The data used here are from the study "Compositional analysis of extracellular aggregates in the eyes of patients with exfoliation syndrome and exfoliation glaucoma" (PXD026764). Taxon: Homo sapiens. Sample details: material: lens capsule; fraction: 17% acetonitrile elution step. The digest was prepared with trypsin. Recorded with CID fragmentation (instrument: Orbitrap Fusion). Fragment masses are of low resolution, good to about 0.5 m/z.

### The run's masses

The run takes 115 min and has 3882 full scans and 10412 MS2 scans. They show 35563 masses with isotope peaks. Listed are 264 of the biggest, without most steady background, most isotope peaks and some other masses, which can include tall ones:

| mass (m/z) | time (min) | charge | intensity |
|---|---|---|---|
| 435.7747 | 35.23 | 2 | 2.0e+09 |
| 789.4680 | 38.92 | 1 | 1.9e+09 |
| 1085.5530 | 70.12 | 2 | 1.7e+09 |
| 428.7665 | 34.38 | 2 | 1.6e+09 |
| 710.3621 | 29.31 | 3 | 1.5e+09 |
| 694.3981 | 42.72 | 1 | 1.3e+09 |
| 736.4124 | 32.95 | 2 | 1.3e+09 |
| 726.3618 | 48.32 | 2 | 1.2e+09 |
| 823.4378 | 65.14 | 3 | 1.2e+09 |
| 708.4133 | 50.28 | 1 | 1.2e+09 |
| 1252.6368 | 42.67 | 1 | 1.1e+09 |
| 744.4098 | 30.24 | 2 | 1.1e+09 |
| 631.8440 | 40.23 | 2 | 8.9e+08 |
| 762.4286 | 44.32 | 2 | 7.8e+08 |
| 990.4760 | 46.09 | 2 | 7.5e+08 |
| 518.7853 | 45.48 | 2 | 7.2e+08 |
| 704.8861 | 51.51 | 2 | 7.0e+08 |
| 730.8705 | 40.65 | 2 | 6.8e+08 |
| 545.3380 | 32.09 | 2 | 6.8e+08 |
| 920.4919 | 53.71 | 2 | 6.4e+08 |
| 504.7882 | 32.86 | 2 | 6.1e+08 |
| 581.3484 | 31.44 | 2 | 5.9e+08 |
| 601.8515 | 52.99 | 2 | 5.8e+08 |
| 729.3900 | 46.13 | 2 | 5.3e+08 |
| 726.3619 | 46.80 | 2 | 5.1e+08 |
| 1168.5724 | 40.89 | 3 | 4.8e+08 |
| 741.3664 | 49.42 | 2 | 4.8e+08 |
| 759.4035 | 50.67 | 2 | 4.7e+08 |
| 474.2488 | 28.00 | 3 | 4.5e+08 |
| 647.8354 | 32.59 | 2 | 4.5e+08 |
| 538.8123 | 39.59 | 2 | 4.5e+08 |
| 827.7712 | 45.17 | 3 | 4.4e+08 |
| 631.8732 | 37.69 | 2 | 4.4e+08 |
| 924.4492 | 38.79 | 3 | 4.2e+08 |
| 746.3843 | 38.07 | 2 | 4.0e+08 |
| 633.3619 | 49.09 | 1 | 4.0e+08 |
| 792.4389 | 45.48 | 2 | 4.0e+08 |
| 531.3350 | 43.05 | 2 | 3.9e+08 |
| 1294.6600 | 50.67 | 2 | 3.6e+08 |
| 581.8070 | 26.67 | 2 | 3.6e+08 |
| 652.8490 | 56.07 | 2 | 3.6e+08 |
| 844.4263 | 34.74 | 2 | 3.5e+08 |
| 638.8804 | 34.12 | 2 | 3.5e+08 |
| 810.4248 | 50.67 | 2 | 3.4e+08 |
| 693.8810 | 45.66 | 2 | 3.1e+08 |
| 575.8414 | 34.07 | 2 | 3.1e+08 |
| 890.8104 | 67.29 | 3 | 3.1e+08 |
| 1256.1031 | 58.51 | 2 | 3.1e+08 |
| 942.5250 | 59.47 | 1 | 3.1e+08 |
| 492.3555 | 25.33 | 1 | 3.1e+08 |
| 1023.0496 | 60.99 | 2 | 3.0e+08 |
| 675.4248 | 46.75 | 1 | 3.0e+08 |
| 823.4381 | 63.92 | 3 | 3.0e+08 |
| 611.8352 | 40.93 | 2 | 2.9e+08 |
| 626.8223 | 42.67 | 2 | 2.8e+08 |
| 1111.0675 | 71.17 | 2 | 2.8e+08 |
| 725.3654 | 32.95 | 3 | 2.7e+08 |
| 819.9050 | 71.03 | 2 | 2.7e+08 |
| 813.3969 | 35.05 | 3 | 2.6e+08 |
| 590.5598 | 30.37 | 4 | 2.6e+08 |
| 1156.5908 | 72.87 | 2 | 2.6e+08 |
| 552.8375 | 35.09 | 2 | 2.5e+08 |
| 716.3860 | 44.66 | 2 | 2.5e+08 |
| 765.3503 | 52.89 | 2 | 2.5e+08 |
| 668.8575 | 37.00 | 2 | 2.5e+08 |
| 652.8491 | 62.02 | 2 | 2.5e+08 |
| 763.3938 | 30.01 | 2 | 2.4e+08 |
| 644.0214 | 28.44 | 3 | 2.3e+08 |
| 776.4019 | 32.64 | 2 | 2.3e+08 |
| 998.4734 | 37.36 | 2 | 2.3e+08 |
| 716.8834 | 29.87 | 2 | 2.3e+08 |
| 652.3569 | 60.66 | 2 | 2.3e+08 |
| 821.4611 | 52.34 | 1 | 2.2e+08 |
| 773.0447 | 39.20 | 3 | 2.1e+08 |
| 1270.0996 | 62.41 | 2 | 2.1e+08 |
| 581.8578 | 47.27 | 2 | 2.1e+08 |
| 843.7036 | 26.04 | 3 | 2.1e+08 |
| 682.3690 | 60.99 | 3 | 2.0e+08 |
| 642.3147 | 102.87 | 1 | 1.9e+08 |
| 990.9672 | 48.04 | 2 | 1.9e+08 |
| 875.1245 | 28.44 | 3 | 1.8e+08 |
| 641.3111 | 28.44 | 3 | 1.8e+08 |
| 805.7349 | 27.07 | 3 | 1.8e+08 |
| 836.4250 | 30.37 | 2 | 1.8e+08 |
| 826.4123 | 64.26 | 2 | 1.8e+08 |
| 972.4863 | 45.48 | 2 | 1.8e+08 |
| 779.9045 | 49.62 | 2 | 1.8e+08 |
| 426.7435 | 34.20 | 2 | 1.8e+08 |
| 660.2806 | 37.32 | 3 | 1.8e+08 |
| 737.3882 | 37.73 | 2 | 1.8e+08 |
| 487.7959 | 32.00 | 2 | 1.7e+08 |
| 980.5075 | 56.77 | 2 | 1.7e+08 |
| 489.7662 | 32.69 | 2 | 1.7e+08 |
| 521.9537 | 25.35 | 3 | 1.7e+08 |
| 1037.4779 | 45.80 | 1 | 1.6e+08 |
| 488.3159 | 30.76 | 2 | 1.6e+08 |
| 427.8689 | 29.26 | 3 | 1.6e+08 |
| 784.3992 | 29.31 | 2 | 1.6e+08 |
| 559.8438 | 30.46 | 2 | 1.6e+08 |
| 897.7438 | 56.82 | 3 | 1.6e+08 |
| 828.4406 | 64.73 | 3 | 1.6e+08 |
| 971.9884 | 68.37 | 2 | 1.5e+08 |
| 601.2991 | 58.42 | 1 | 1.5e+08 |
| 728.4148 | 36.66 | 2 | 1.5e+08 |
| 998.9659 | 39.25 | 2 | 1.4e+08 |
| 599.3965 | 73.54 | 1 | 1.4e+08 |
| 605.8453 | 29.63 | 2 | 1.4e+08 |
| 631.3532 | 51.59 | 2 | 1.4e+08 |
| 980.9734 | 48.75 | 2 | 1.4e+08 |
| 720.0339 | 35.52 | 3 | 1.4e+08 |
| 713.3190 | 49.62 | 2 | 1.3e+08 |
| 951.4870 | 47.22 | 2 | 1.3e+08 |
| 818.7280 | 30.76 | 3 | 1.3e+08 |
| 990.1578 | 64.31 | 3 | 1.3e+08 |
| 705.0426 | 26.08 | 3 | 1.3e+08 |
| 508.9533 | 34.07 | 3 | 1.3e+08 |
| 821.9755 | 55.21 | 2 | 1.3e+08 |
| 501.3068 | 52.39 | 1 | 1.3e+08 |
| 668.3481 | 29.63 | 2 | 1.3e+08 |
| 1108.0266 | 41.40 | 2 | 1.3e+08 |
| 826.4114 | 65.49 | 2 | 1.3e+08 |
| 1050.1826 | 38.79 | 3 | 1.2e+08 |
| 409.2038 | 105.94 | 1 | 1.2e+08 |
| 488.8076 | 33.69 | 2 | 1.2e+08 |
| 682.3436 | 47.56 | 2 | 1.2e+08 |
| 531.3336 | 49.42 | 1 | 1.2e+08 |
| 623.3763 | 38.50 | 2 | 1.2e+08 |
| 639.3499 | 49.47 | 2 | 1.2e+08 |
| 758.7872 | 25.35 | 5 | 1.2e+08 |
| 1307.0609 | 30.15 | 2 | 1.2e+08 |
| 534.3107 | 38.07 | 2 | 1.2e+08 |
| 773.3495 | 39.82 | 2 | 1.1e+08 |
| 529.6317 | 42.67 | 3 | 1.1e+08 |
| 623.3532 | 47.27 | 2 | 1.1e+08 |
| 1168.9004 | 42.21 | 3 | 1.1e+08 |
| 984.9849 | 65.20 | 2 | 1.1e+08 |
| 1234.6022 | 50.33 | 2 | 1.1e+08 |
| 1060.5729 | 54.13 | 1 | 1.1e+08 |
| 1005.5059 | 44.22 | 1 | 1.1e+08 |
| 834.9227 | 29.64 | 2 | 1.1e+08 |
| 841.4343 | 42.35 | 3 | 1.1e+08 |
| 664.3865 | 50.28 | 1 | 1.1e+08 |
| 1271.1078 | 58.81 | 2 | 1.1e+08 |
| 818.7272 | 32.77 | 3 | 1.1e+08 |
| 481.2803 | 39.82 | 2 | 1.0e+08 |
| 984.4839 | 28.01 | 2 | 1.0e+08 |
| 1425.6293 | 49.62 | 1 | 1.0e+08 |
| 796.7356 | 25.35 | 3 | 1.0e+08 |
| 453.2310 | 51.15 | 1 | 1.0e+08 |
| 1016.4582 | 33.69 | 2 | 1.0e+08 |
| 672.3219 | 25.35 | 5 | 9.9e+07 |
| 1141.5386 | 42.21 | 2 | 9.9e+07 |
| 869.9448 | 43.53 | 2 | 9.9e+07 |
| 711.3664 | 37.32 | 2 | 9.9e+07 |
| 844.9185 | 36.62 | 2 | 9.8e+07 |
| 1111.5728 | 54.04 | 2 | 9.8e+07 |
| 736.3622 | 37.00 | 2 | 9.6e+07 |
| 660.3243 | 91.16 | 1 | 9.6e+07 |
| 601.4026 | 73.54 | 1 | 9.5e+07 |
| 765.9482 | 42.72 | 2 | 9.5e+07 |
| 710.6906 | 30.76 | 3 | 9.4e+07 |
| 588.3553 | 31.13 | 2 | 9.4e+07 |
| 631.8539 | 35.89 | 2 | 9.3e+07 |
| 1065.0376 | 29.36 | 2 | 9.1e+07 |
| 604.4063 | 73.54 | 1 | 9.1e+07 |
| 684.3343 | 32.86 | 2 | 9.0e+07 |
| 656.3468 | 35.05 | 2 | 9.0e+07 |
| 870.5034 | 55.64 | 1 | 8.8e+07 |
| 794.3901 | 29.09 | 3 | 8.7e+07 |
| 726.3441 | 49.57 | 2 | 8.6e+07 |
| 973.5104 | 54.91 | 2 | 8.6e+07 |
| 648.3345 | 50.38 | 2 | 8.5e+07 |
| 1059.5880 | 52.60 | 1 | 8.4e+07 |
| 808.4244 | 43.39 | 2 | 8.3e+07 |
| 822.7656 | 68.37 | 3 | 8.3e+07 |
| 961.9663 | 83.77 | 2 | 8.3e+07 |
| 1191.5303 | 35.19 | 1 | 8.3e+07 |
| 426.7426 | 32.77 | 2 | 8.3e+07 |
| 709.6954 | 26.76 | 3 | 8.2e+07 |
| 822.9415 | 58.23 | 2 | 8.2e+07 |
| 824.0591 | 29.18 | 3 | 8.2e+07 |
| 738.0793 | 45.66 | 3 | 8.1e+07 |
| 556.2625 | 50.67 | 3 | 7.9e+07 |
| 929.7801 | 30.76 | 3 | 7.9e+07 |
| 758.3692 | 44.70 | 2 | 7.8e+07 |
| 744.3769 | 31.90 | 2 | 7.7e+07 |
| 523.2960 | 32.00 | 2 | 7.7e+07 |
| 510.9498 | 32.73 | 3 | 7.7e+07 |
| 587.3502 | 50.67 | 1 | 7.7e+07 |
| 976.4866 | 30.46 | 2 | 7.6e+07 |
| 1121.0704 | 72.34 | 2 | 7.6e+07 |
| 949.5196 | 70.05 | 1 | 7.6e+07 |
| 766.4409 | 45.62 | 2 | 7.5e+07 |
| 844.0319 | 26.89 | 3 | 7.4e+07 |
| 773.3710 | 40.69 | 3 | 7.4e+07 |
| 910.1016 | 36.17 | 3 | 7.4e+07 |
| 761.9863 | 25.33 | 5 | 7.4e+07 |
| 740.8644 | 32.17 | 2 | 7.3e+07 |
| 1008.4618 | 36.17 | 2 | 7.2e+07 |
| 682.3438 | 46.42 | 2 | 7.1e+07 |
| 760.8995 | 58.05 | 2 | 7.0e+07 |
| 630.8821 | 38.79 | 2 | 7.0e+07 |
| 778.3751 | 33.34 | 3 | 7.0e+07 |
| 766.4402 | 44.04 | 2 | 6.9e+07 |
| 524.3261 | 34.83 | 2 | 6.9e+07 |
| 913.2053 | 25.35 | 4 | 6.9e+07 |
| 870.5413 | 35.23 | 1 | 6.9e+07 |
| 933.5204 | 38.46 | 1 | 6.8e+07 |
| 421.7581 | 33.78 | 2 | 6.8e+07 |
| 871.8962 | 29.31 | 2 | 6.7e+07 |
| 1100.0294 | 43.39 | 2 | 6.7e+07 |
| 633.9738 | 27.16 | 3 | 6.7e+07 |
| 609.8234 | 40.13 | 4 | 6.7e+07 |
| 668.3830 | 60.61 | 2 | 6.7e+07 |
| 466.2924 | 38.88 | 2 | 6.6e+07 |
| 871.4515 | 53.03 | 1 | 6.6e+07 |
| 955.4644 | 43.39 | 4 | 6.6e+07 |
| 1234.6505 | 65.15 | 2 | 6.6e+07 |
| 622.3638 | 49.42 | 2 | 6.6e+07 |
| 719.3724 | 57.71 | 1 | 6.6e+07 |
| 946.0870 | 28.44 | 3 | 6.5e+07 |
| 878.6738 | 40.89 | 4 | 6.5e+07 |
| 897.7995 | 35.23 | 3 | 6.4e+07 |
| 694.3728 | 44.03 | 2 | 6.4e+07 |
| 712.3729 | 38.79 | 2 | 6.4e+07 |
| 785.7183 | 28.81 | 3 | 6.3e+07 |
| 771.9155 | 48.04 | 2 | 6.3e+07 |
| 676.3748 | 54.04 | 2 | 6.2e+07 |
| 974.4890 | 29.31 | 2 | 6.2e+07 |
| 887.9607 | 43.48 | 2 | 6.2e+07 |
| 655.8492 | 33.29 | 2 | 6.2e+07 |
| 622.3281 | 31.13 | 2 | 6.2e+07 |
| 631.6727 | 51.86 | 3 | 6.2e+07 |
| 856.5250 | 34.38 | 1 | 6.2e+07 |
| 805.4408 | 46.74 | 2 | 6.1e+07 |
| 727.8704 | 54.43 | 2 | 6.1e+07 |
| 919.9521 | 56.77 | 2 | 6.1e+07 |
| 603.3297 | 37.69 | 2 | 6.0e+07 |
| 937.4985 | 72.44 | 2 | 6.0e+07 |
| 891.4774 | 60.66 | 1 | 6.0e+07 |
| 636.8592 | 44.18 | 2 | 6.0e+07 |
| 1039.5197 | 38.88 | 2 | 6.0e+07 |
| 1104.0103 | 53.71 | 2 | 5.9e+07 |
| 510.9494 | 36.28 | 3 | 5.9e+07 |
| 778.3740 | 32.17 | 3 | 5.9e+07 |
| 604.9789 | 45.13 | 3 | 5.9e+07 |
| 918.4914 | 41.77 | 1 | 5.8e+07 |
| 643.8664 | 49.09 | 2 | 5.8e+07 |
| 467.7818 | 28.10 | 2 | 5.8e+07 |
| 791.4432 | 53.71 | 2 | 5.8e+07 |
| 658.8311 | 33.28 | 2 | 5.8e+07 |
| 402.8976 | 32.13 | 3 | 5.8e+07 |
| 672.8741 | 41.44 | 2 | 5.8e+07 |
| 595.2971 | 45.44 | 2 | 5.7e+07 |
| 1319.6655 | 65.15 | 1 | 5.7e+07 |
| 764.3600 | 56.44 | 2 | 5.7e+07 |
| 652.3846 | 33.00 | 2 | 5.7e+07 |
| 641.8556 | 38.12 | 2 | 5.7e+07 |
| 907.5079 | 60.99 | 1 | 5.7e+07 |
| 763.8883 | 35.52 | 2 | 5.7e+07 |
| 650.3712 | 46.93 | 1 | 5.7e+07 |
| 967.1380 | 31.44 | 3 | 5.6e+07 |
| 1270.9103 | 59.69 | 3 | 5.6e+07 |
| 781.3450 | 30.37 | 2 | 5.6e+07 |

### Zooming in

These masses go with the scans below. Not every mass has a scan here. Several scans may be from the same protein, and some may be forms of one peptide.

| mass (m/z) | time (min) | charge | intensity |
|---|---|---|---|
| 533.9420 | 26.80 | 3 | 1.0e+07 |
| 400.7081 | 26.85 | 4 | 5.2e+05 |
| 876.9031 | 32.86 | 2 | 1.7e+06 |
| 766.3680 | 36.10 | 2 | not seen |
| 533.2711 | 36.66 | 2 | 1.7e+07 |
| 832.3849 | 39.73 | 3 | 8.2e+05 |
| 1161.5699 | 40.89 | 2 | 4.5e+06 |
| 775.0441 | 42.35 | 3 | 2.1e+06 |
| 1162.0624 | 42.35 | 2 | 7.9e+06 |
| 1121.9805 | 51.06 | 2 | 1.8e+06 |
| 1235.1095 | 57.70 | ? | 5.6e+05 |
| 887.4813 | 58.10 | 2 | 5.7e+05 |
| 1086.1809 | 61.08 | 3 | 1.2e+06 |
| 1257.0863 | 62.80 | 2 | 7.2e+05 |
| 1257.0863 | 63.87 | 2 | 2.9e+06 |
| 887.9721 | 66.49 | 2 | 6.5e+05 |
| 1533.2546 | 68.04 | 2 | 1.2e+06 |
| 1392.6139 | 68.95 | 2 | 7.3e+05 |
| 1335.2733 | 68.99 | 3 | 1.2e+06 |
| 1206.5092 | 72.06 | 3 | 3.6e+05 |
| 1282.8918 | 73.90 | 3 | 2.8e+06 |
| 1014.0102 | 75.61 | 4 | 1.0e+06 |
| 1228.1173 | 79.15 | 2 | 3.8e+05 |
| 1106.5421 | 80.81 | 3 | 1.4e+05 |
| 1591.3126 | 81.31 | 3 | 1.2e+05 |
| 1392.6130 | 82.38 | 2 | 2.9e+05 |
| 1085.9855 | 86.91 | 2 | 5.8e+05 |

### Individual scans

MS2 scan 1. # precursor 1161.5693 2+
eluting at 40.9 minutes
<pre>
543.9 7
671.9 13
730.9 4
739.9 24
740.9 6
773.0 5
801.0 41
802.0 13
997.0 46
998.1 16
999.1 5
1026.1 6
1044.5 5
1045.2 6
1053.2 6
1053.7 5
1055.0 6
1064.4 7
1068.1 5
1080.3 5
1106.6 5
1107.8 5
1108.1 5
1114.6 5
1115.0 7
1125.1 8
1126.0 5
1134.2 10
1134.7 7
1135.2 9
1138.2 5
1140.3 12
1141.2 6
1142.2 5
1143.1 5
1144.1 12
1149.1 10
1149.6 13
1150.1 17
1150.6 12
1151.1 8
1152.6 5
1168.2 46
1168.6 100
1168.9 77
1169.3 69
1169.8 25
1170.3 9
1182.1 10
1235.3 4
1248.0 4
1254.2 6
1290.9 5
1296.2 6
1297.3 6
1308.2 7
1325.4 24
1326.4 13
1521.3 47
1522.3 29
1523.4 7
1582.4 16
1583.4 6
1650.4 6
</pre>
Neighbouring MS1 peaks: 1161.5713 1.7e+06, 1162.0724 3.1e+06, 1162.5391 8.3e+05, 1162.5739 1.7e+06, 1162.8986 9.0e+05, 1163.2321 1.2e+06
First choice: (tmt)-SVQQEPQNGGAPC(cam)PPLEER
Reliability: 0.99
Fragment assignments:
b3	543.9
b4	671.9
y6	739.9
y6 isotope	740.9
a5	773.0
b5	801.0
b5 isotope	802.0
y8	997.0
y8 isotope	998.1
b7	1026.1
y9	1068.1
y10-NH3	1108.1
y10	1125.1
y10 isotope	1126.0
b8	1140.3
b8 isotope	1141.2
y11	1182.1
b10	1254.2
y12	1296.2
a11	1297.3
b11-NH3	1308.2
b11	1325.4
b11 isotope	1326.4
y14	1521.3
y14 isotope	1522.3
b13	1582.4
b13 isotope	1583.4
y15	1650.4

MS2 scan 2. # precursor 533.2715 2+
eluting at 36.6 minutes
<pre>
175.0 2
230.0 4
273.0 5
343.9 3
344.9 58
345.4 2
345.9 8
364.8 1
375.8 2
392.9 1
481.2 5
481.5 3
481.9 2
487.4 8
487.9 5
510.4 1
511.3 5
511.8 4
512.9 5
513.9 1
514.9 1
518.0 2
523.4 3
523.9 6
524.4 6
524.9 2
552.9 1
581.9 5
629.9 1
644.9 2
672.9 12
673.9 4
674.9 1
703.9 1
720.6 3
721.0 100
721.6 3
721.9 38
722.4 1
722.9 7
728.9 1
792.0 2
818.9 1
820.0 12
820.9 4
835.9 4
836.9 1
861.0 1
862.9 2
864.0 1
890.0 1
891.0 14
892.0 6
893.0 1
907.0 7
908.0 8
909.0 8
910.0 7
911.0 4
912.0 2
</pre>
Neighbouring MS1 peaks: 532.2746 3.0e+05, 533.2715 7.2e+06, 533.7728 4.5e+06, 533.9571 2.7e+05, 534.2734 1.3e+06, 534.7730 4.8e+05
First choice: (tmt)-DPAC(cam)FAR
Reliability: 0.80
Fragment assignments:
b1	344.9
y3-NH3	375.8
b3	512.9
b3 isotope	513.9
b4	672.9
b4 isotope	673.9
y6	721.0
b5	820.0
b5 isotope	820.9
b6	891.0
b6 isotope	892.0

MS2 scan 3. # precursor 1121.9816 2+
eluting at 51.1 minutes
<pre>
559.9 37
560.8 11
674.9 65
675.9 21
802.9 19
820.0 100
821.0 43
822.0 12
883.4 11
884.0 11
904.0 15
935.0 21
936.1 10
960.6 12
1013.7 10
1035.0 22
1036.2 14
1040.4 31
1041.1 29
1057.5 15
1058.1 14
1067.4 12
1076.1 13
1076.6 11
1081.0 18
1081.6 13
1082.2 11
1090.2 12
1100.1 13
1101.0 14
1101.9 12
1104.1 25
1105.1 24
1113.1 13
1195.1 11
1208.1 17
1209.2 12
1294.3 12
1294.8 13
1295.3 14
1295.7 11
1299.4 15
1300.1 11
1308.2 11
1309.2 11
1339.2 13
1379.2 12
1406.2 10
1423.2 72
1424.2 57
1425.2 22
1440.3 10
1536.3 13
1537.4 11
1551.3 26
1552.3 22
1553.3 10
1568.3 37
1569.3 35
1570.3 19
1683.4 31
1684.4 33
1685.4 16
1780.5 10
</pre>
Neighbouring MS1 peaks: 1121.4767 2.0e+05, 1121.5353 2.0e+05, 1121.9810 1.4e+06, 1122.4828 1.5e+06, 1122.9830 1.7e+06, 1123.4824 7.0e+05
First choice: (tmt)-TNDDQTMC(cam)LDINEC(cam)ER
Reliability: 0.99
Fragment assignments:
b3	559.9
b3 isotope	560.8
b4	674.9
b4 isotope	675.9
b5	802.9
y6	820.0
y6 isotope	821.0
b6	904.0
y7	935.0
y7 isotope	936.1
b7	1035.0
b7 isotope	1036.2
b8	1195.1
y9	1208.1
y9 isotope	1209.2
b9	1308.2
b9 isotope	1309.2
y10	1339.2
b10-NH3	1406.2
b10	1423.2
b10 isotope	1424.2
y11	1440.3
b11	1536.3
b11 isotope	1537.4
y12-NH3	1551.3
y12-NH3 isotope	1552.3
y12	1568.3
y12 isotope	1569.3
y13	1683.4
y13 isotope	1684.4

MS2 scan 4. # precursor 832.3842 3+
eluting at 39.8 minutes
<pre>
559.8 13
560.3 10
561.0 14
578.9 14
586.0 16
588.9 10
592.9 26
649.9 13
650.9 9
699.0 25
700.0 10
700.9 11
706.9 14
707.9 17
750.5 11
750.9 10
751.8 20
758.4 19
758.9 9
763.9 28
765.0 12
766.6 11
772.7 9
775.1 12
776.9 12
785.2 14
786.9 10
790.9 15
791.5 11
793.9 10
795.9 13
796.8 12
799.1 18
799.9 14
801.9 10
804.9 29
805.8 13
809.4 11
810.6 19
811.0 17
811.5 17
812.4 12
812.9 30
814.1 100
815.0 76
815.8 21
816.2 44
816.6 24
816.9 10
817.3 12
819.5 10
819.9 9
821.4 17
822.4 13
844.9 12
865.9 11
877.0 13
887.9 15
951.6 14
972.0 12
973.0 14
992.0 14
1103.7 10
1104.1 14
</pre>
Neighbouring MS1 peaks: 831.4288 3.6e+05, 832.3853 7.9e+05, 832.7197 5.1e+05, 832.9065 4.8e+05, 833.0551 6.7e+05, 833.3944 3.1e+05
First choice: unidentified

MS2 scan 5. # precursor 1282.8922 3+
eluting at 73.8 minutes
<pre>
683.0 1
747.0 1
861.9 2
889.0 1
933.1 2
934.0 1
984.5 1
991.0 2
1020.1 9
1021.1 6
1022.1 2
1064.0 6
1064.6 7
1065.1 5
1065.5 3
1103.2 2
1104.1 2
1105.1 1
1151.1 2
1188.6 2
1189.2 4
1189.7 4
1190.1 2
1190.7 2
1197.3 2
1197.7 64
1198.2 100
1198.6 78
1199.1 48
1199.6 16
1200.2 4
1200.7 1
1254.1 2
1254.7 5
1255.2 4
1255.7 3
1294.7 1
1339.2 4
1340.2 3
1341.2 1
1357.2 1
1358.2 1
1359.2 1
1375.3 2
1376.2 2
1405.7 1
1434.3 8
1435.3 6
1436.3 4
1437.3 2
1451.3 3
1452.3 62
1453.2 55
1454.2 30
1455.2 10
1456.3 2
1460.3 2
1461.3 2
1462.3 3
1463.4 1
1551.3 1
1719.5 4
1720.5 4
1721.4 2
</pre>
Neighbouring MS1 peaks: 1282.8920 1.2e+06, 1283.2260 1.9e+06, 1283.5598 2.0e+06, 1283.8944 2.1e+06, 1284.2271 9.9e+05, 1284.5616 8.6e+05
First choice: (tmt)-C(cam)EDIDEC(cam)STIPGIC(cam)EGGEC(cam)TNTVSSYFC(cam)K(tmt)
Reliability: 0.90
Fragment assignments:
y5	933.1
y5 isotope	934.0
y6	1020.1
y6 isotope	1021.1
y16²⁺	1064.0
y19²⁺	1198.2
y20²⁺	1254.1
b9	1339.2
b9 isotope	1340.2
b10-H2O	1434.3
b10	1452.3
b10 isotope	1453.2
b13	1719.5
b13 isotope	1720.5

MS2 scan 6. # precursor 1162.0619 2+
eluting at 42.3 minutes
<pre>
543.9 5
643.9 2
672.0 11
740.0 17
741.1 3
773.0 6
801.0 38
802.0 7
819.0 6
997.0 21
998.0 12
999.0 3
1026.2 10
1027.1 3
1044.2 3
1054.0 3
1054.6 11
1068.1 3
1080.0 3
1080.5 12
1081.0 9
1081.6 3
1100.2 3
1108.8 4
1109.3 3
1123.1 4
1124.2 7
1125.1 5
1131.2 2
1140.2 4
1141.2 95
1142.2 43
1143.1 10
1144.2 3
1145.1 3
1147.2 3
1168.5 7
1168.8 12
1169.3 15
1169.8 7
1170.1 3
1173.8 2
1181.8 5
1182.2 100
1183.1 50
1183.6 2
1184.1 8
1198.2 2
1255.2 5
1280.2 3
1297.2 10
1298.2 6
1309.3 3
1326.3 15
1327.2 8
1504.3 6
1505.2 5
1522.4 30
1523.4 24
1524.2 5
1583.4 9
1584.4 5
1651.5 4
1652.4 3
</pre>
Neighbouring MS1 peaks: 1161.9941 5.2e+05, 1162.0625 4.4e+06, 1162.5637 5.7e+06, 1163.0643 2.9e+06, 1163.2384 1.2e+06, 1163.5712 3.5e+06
Compared with scan 1, the neutral mass is about 0.99 Da heavier. Recurring here: that scan's b3, b4, b5, b7, y6, y8, y9 and y11.
First choice: (tmt)-SVQQEPQN(deam)GGAPC(cam)PPLEER
Reliability: 0.98
Fragment assignments:
b3	543.9
b4	672.0
y6	740.0
y6 isotope	741.1
b5	801.0
b5 isotope	802.0
y8	997.0
y8 isotope	998.0
b7	1026.2
b7 isotope	1027.1
y9	1068.1
b8-NH3	1124.2
b8	1141.2
b8 isotope	1142.2
y11	1182.2
y11 isotope	1183.1
b9	1198.2
b10	1255.2
y12-NH3	1280.2
y12	1297.2
y12 isotope	1298.2
b11-NH3	1309.3
b11	1326.3
b11 isotope	1327.2
y14-H2O	1504.3
y14	1522.4
y14 isotope	1523.4
b13	1583.4
b13 isotope	1584.4
y15	1651.5

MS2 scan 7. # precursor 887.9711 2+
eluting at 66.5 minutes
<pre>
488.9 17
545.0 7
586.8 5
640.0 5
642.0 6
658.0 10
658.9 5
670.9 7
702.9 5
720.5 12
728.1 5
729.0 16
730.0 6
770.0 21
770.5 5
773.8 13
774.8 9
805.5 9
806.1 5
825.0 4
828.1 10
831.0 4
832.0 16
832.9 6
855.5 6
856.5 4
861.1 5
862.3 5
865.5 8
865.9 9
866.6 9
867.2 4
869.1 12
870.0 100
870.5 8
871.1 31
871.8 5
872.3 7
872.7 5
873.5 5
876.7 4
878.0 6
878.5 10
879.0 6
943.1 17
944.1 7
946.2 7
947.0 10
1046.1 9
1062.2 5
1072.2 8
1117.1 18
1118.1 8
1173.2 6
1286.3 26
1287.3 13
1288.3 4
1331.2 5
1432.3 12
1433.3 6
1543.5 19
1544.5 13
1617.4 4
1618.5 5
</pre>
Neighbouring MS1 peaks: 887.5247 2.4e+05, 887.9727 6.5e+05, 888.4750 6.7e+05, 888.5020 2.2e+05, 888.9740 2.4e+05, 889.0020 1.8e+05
First choice: (tmt)-LTTIAVDQ(deam)VDAADGR
Reliability: 0.98
Fragment assignments:
y5	488.9
b3	545.0
y6-NH3	586.8
b4-H2O	640.0
b4	658.0
b4 isotope	658.9
y7	702.9
b5	729.0
b5 isotope	730.0
b6	828.1
y8	832.0
y8 isotope	832.9
precursor-H2O²⁺	878.5
b7	943.1
b7 isotope	944.1
y9	947.0
y10	1046.1
b8	1072.2
y11	1117.1
y11 isotope	1118.1
b10	1286.3
b10 isotope	1287.3
y13	1331.2
y14	1432.3
y14 isotope	1433.3
b13	1543.5
b13 isotope	1544.5

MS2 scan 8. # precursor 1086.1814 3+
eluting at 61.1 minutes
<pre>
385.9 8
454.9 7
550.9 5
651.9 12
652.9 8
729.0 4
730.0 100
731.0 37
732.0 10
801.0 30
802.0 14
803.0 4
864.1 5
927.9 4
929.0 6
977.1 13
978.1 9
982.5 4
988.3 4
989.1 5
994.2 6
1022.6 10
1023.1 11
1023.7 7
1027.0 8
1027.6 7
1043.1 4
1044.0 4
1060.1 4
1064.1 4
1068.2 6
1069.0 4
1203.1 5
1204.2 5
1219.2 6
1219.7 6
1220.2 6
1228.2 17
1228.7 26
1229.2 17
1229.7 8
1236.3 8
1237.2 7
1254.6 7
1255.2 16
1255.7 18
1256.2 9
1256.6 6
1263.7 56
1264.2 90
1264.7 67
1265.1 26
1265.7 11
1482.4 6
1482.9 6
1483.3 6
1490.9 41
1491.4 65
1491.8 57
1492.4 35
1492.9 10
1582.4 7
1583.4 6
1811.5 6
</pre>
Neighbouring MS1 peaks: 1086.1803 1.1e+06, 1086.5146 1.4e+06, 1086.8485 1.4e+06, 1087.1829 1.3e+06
First choice: (tmt)-TGYTPDITGTSC(cam)VDLNEC(cam)NQAPK(tmt)PC(cam)
Reliability: 0.99
Fragment assignments:
b3	550.9
b4	651.9
y4	730.0
y4 isotope	731.0
y5	801.0
y5 isotope	802.0
b6	864.1
b7	977.1
b7 isotope	978.1
b17²⁺	1027.0
y7	1043.1
b8-H2O	1060.1
y8	1203.1
b20²⁺	1228.7
b10	1236.3
b10 isotope	1237.2
b21-H2O²⁺ or b21-NH3²⁺	1255.2
b21²⁺	1264.2
b12	1483.3
b23²⁺	1491.4
b13	1582.4
b13 isotope	1583.4

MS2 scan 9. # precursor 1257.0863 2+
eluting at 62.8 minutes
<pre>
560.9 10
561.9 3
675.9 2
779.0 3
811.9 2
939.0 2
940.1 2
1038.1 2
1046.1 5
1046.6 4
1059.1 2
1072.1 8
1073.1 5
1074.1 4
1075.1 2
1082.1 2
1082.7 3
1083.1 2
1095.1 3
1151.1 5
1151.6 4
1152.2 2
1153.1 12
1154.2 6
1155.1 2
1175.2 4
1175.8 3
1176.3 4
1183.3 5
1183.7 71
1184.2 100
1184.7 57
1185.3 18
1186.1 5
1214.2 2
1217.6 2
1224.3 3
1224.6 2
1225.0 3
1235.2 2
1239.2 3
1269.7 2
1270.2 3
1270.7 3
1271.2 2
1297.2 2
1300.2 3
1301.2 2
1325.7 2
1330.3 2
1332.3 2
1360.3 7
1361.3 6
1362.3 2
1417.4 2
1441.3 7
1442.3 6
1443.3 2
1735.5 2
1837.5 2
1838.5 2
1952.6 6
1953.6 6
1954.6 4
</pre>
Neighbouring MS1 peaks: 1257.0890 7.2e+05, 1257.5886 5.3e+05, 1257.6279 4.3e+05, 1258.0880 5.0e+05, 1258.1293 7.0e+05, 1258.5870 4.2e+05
First choice: unidentified

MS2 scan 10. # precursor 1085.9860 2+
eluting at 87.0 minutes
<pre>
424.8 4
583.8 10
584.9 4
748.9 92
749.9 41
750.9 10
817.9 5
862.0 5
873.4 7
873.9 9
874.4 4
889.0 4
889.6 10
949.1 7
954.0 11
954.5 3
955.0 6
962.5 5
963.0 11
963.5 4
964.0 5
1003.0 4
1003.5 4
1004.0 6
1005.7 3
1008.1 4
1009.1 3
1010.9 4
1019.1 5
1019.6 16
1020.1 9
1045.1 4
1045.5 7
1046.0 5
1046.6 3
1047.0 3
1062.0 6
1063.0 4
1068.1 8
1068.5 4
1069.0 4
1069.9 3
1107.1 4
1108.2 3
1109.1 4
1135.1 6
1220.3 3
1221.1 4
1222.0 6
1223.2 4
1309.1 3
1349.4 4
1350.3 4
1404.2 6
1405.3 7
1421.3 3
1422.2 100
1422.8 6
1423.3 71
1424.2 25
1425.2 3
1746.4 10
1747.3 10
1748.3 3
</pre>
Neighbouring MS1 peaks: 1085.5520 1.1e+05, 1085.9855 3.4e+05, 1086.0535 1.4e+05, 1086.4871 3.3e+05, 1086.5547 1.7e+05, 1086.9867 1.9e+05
First choice: (tmt)-AC(cam)EDIDEC(cam)SLPNIC(cam)VF
Reliability: 0.45
Fragment assignments:
y3	424.8
y6	748.9
y6 isotope	749.9
y7	862.0
y8	949.1
b7	1062.0
b7 isotope	1063.0
y9	1109.1
y10-H2O	1220.3
y10-NH3	1221.1
b8	1222.0
b8 isotope	1223.2
b9	1309.1
b10-H2O	1404.2
b10	1422.2
b13	1746.4
b13 isotope	1747.3

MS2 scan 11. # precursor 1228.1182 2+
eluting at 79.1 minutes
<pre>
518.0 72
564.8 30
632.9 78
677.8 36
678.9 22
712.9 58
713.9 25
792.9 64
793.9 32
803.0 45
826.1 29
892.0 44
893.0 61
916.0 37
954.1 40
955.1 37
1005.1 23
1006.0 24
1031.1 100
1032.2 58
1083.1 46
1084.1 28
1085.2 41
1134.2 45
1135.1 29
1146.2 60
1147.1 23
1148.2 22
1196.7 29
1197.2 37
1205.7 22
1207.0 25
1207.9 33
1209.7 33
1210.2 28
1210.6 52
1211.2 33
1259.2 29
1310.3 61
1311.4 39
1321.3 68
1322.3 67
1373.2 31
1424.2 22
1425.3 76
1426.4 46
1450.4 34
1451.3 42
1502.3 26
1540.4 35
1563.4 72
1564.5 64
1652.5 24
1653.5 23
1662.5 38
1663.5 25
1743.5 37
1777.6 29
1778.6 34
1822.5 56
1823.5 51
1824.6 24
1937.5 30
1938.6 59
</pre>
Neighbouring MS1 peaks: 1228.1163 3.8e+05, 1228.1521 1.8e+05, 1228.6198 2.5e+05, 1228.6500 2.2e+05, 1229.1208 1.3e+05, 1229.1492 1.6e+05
First choice: none found

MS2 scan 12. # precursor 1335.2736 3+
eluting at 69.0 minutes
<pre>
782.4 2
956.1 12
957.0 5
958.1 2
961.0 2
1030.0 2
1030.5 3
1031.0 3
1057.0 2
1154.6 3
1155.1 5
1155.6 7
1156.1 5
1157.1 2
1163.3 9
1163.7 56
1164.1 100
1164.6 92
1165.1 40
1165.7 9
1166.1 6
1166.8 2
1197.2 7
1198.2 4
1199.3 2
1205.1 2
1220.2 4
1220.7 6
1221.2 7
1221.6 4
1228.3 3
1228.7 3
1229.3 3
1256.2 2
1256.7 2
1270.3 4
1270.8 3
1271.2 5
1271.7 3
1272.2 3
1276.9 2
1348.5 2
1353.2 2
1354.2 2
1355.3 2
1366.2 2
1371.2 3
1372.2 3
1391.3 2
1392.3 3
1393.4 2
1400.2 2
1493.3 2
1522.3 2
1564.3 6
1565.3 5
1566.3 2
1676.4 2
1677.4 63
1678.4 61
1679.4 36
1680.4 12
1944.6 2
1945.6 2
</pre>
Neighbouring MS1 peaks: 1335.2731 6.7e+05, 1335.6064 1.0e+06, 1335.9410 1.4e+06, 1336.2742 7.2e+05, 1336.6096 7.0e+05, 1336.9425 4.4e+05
First choice: (tmt)-TGAC(cam)QDVDEC(cam)QAIPGLC(cam)QGGNC(cam)INTVGSFEC(cam)K(tmt)
Reliability: 0.90
Fragment assignments:
y6	956.1
y6 isotope	957.0
b7	961.0
y16²⁺	1030.5
y8	1156.1
y8 isotope	1157.1
y19²⁺	1164.1
b20-H2O²⁺	1164.6
y20²⁺	1220.2
y9	1270.3
b11	1493.3
b12	1564.3
b12 isotope	1565.3
b13	1677.4
b13 isotope	1678.4
b16	1944.6
b16 isotope	1945.6

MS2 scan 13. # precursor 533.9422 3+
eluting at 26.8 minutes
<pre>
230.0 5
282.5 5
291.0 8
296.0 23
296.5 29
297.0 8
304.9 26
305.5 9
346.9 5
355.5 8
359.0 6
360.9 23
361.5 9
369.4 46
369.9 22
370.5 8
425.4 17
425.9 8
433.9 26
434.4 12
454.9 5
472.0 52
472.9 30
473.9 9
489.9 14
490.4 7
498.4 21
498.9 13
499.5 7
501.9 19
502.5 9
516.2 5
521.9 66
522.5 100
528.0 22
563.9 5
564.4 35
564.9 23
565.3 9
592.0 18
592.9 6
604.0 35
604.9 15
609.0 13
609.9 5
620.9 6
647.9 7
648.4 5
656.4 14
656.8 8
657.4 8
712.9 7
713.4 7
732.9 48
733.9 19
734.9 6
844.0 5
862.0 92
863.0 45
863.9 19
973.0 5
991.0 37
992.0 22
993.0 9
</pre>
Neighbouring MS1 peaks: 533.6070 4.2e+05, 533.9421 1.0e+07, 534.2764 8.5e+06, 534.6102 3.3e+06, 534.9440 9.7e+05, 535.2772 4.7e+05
First choice: K(tmt)NHEEEMNALR
Reliability: 0.90
Fragment assignments:
b3²⁺	304.9
y3	359.0
b4²⁺	369.4
b5²⁺	433.9
b2	472.0
b6²⁺	498.4
precursor-H2O³⁺	528.0
b7²⁺	563.9
y9²⁺	564.9
b3-NH3	592.0
b3-NH3 isotope	592.9
y5	604.0
y5 isotope	604.9
b3	609.0
b3 isotope	609.9
b8²⁺	620.9
b9²⁺	656.4
y6	732.9
y6 isotope	733.9
y7	862.0
y7 isotope	863.0
y8	991.0
y8 isotope	992.0

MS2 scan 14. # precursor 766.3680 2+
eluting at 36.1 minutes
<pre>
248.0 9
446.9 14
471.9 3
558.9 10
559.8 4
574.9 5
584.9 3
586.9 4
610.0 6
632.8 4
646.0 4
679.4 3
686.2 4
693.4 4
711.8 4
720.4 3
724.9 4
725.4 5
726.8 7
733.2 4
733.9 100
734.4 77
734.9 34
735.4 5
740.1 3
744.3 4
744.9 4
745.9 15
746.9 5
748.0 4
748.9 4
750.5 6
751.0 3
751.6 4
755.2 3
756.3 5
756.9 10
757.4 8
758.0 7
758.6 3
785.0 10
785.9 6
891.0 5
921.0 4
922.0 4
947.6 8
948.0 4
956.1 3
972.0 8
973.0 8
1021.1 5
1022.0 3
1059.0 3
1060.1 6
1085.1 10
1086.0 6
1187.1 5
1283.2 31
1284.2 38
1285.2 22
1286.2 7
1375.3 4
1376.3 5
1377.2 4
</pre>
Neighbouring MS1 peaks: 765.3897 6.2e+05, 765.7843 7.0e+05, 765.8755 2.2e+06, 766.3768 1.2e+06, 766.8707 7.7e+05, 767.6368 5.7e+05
First choice: not identified

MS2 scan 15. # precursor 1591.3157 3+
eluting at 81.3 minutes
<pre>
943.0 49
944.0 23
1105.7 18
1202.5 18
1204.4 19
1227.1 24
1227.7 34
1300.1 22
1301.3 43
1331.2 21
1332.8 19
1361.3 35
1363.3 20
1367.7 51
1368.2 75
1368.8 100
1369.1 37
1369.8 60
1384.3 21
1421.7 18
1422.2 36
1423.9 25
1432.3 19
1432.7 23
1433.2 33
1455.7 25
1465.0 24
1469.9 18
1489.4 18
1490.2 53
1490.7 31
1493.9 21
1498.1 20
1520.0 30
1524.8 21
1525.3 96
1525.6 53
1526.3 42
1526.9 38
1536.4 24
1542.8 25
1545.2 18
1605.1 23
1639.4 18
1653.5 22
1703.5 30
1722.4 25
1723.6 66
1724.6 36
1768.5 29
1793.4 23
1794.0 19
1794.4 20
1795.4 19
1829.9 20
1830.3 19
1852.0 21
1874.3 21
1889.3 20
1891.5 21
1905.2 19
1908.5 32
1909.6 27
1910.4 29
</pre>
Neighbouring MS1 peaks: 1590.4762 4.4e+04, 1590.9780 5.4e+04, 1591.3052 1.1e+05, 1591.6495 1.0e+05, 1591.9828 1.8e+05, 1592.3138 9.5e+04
First choice: (tmt)-NPDGDEEGAWC(cam)YVADQPGDFEYC(cam)DLNYC(cam)EEPVDGDLGDR as its M+1 isotope
Reliability: 0.50
Fragment assignments:
y9	943.0
y9 isotope	944.0
b20²⁺	1227.1
y12	1361.3
y23²⁺	1368.2
y24²⁺ or a11	1432.3
y25²⁺	1489.4
y26²⁺	1525.3
b13	1722.4
b14	1793.4
b15-NH3	1891.5
b15	1908.5
b15 isotope	1909.6

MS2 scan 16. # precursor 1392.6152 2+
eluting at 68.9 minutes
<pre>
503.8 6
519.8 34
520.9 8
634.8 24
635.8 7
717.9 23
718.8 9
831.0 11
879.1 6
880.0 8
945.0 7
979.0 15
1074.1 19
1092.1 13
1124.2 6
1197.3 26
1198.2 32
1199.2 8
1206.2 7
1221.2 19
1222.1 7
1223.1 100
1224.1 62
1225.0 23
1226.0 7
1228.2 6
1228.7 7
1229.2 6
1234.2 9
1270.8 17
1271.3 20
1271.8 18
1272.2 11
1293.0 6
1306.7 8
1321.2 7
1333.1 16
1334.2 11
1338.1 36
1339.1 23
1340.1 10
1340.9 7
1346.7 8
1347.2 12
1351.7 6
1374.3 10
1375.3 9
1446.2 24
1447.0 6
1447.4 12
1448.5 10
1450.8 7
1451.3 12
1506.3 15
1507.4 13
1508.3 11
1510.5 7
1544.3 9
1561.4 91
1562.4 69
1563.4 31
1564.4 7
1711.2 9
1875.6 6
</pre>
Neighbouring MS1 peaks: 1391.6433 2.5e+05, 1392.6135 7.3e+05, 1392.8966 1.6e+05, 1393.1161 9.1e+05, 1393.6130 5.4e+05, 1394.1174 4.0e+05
First choice: (tmt)-NC(cam)VDINEC(cam)VLN(deam)SLLC(cam)DN(deam)GQC(cam)R
Reliability: 0.90
Lower-ranked matches: (tmt)-NC(cam)VDINEC(cam)VLN(deam)SLLC(cam)DNGQ(deam)C(cam)R - 0.05
Fragment assignments for the first candidate:
b2	503.8
y4	519.8
y4 isotope	520.9
y5	634.8
y5 isotope	635.8
b4	717.9
b4 isotope	718.8
b5	831.0
b6	945.0
b7	1074.1
y10	1223.1
y10 isotope	1224.1
b8	1234.2
y11-NH3	1321.2
b9	1333.1
b9 isotope	1334.2
y11	1338.1
y11 isotope	1339.1
b10	1446.2
y12	1451.3
b11-NH3	1544.3
b11	1561.4
b11 isotope	1562.4

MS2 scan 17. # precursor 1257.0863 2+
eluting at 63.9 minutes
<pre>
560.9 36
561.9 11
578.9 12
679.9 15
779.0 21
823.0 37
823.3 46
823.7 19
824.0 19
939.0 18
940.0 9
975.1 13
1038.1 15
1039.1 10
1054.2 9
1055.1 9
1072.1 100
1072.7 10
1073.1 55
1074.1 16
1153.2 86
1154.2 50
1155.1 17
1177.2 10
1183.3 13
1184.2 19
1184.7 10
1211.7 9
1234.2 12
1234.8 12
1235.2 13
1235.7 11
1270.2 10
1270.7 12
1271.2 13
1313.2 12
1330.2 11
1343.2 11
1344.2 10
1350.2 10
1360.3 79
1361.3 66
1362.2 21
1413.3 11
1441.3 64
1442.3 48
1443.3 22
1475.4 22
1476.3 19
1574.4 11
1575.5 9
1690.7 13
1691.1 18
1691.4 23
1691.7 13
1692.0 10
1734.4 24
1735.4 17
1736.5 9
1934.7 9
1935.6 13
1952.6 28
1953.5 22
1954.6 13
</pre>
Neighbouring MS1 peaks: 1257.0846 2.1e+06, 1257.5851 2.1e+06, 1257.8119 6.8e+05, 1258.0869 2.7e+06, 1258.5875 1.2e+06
First choice: (tmt)-EGYTVC(cam)VDC(cam)QPPAMN(deam)SVSLR
Reliability: 0.95
Fragment assignments:
y5	560.9
y5 isotope	561.9
b3	578.9
b4	679.9
b5	779.0
b6	939.0
b6 isotope	940.0
y9	975.1
b7	1038.1
b7 isotope	1039.1
y10-H2O	1054.2
y10-NH3	1055.1
y10	1072.1
b8	1153.2
b8 isotope	1154.2
y11-NH3	1183.3
b9	1313.2
y12-NH3	1343.2
y12-NH3 isotope	1344.2
y12	1360.3
y12 isotope	1361.3
b10	1441.3
b10 isotope	1442.3
y13	1475.4
y13 isotope	1476.3
y14	1574.4
y14 isotope	1575.5
y15	1734.4
y15 isotope	1735.4
y17	1934.7
b15-NH3	1935.6
b15	1952.6
b15 isotope	1953.5

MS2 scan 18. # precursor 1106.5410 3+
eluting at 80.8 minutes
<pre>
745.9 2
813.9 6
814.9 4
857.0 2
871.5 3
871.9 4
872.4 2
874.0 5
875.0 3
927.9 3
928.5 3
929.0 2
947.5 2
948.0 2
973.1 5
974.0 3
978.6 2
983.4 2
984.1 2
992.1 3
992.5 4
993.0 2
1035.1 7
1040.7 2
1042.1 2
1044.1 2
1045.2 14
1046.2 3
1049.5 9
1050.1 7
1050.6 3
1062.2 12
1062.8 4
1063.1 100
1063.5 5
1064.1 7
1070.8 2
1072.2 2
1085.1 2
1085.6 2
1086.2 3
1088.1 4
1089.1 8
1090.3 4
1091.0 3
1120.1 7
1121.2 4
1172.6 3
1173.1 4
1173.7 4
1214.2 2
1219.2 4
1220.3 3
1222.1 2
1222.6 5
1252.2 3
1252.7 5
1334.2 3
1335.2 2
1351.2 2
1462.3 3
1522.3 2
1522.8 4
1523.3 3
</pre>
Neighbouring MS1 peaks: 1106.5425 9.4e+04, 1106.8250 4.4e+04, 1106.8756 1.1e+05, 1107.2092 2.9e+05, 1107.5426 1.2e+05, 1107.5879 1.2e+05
First choice: (tmt)-SVPGEDGIETHFDELQDVFVQQTQDVR
Reliability: 0.99
Fragment assignments:
b6	813.9
b6 isotope	814.9
y7	874.0
y8	973.1
y8 isotope	974.0
b8	984.1
b17²⁺	1049.5
y9	1120.1
y9 isotope	1121.2
b10	1214.2
y10	1219.2
y10 isotope	1220.3
y21²⁺	1252.2
y11	1334.2
y11 isotope	1335.2
b11	1351.2
y12	1462.3

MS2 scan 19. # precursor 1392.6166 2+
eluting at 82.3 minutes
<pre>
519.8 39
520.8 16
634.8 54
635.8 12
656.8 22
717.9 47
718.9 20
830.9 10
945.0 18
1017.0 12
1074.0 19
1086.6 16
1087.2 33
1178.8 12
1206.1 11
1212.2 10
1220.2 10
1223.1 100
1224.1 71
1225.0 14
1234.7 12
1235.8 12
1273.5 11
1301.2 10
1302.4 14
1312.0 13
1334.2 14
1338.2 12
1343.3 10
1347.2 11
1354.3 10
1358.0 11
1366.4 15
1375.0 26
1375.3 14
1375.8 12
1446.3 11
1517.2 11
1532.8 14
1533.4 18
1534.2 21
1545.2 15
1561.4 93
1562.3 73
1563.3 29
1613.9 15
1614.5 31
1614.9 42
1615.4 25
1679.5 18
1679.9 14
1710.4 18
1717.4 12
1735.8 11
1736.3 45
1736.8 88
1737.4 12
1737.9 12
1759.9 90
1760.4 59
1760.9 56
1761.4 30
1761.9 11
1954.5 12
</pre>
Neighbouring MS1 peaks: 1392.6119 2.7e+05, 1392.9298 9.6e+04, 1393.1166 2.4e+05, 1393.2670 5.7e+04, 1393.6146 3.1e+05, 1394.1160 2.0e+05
The same precursor as scan 16, but 13 min later. Shared peaks include that scan's b4, b6, b10, b11, y4, y5, y10 and y11.
First choice: (tmt)-NC(cam)VDINEC(cam)VLN(deam)SLLC(cam)DN(deam)GQC(cam)R
Reliability: 0.50
Fragment assignments:
y4	519.8
y4 isotope	520.8
y5	634.8
y5 isotope	635.8
b4	717.9
b4 isotope	718.9
b6	945.0
a8 or y10-NH3	1206.1
y10	1223.1
y10 isotope	1224.1
y11	1338.2
b10	1446.3
y13-NH3 or a11	1533.4
b11	1561.4
b11 isotope	1562.3
y14	1710.4

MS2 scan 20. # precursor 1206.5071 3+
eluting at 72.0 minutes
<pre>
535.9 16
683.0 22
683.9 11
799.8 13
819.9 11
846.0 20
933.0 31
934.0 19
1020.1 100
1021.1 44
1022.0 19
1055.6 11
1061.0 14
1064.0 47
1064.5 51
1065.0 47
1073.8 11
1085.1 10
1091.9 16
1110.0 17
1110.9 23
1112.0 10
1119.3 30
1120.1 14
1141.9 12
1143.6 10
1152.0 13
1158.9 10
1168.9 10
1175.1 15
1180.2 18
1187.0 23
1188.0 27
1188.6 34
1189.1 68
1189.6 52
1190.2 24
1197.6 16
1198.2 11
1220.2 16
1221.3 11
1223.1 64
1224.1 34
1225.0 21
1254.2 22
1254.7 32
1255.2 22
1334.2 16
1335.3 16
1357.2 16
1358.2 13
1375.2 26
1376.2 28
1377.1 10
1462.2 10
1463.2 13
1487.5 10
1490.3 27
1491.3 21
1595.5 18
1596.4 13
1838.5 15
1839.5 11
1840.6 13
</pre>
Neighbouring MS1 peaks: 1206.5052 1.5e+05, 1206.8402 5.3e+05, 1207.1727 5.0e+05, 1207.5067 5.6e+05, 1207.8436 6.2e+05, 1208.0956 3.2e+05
Compared with scan 5, this peptide measures about 229.16 Da lighter. Shared peaks include scan 5's y5, y6 and y16²⁺. Moved by the same mass: that scan's b9 to 1110.0, b10 to 1223.1, b13 to 1490.3.
First choice: C(cam)EDIDEC(cam)STIPGIC(cam)EGGEC(cam)TNTVSSYFC(cam)K(tmt)
Reliability: 0.99
Fragment assignments:
y2	535.9
y3	683.0
y3 isotope	683.9
y4	846.0
y5	933.0
y5 isotope	934.0
y6	1020.1
y6 isotope	1021.1
y16²⁺	1064.5
b19²⁺ or b9-H2O	1091.9
b9	1110.0
y7	1119.3
y7 isotope	1120.1
y19²⁺	1197.6
y8	1220.2
y8 isotope	1221.3
b10	1223.1
b10 isotope	1224.1
y20²⁺	1254.7
y9	1334.2
y9 isotope	1335.3
a13	1462.2
b13	1490.3
b13 isotope	1491.3
y11	1595.5
y11 isotope	1596.4
y14	1838.5
y14 isotope	1839.5

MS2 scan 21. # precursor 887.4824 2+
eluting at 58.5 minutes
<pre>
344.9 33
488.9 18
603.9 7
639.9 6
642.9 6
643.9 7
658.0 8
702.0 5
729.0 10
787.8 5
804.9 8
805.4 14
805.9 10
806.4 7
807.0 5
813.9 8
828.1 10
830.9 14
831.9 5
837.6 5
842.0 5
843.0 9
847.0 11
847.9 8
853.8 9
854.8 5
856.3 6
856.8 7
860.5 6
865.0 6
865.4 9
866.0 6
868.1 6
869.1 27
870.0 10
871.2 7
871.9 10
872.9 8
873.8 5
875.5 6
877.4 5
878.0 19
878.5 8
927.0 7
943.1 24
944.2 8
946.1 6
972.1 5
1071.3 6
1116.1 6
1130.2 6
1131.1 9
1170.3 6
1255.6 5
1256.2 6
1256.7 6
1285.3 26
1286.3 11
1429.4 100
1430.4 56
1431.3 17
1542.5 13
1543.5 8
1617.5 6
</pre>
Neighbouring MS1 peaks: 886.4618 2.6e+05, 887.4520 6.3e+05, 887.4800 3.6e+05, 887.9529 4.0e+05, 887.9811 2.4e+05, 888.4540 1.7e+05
Against scan 7, the neutral mass is about 0.98 Da lighter. Recurring here: scan 7's b4, b5, b6, b7 and y5.
First choice: (tmt)-LTTIAVDQVDAADGR
Reliability: 0.98
Fragment assignments:
y5	488.9
y6	603.9
b4	658.0
b5	729.0
y8-NH3	813.9
b6	828.1
y8	830.9
y8 isotope	831.9
precursor-H2O²⁺	878.0
b7	943.1
b7 isotope	944.2
y9	946.1
b8	1071.3
y11	1116.1
b9	1170.3
b10	1285.3
b10 isotope	1286.3
b13	1542.5
b13 isotope	1543.5

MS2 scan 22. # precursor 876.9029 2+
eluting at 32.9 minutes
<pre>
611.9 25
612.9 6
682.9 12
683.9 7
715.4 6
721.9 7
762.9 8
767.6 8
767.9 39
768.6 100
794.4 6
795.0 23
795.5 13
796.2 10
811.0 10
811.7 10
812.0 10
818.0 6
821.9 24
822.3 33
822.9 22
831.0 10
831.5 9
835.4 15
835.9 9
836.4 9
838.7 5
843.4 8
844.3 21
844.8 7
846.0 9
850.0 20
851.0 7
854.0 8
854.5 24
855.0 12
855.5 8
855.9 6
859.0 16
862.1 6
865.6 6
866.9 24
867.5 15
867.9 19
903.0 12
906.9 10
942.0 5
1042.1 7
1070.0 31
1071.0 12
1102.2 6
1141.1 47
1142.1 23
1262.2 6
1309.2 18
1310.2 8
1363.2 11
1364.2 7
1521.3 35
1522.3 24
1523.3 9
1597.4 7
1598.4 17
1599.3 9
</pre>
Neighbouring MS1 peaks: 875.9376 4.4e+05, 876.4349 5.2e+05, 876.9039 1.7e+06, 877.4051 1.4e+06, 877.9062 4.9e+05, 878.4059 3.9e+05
First choice: (tmt)-C(cam)TC(cam)AQGYAPAPDGR
Reliability: 0.99
Fragment assignments:
y6	611.9
y6 isotope	612.9
y7	682.9
y7 isotope	683.9
b4	721.9
y8	846.0
b5	850.0
b5 isotope	851.0
precursor-H2O²⁺	867.5
y9	903.0
b6	906.9
a7	1042.1
b7	1070.0
b7 isotope	1071.0
y11	1102.2
b8	1141.1
b8 isotope	1142.1
y12	1262.2
b10	1309.2
b10 isotope	1310.2
y13	1363.2
y13 isotope	1364.2
b12	1521.3
b12 isotope	1522.3

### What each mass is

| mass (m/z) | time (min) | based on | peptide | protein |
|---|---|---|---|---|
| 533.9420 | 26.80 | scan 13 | K(tmt)NHEEEMNALR | KRT14 (or a close relative), a contaminant |
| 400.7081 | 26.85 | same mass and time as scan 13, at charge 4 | K(tmt)NHEEEMNALR | KRT14 (or a close relative), a contaminant |
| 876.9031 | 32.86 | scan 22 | (tmt)-C(cam)TC(cam)AQGYAPAPDGR | LTBP3 |
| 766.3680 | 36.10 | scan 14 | unknown | - |
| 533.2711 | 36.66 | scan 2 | (tmt)-DPAC(cam)FAR (uncertain) | SBSPON, if the peptide is right |
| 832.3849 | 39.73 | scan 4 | unknown | - |
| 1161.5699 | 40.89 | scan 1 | (tmt)-SVQQEPQNGGAPC(cam)PPLEER | SBSPON |
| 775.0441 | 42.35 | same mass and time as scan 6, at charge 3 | (tmt)-SVQQEPQN(deam)GGAPC(cam)PPLEER | SBSPON |
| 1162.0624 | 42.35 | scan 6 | (tmt)-SVQQEPQN(deam)GGAPC(cam)PPLEER | SBSPON |
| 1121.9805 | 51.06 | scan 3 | (tmt)-TNDDQTMC(cam)LDINEC(cam)ER | FBN1 |
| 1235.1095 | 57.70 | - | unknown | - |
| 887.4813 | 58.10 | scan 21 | (tmt)-LTTIAVDQVDAADGR | SEMA3F |
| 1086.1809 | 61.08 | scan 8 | (tmt)-TGYTPDITGTSC(cam)VDLNEC(cam)NQAPK(tmt)PC(cam) | FBN1 |
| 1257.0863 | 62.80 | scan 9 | unknown | - |
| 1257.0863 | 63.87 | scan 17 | (tmt)-EGYTVC(cam)VDC(cam)QPPAMN(deam)SVSLR | SBSPON |
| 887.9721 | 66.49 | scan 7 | (tmt)-LTTIAVDQ(deam)VDAADGR | SEMA3F |
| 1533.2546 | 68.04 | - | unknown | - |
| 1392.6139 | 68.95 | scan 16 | (tmt)-NC(cam)VDINEC(cam)VLN(deam)SLLC(cam)DN(deam)GQC(cam)R (site uncertain) | FBN1 |
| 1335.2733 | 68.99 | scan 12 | (tmt)-TGAC(cam)QDVDEC(cam)QAIPGLC(cam)QGGNC(cam)INTVGSFEC(cam)K(tmt) | FBN1 |
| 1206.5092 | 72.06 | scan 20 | C(cam)EDIDEC(cam)STIPGIC(cam)EGGEC(cam)TNTVSSYFC(cam)K(tmt) | FBN1 |
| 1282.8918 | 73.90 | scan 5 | (tmt)-C(cam)EDIDEC(cam)STIPGIC(cam)EGGEC(cam)TNTVSSYFC(cam)K(tmt) | FBN1 |
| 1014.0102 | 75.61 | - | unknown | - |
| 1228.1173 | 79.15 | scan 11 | unknown | - |
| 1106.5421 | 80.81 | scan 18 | (tmt)-SVPGEDGIETHFDELQDVFVQQTQDVR | SEMA3F |
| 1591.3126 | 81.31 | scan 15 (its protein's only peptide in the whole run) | (tmt)-NPDGDEEGAWC(cam)YVADQPGDFEYC(cam)DLNYC(cam)EEPVDGDLGDR as its M+1 isotope (uncertain) | F2 of Bos taurus, a contaminant, if the peptide is right (rests on one peptide) |
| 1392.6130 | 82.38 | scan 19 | (tmt)-NC(cam)VDINEC(cam)VLN(deam)SLLC(cam)DN(deam)GQC(cam)R (uncertain) | FBN1, if the peptide is right |
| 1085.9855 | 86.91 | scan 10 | (tmt)-AC(cam)EDIDEC(cam)SLPNIC(cam)VF (only a guess) | FBN1, if the peptide is right |

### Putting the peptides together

- Scans 1, 6 and 17: 2 peptides of Somatomedin-B and thrombospondin type-1 domain-containing protein (SBSPON, Q8IVN8). These scans cover residues 100-118 and 197-216 of its 264 residues. Scan 2 may belong here too.
- Scans 3, 5, 8, 12, 16 and 20: 5 peptides of Fibrillin-1 (FBN1, P35555). These scans cover residues 241-272, 286-314, 762-782, 1882-1897 and 2431-2455 of its 2871 residues. Scans 10 and 19 may belong here too.
- Scans 7, 18 and 21: 2 peptides of Semaphorin-3F (SEMA3F, Q13275). These scans cover residues 325-351 and 463-477 of its 785 residues.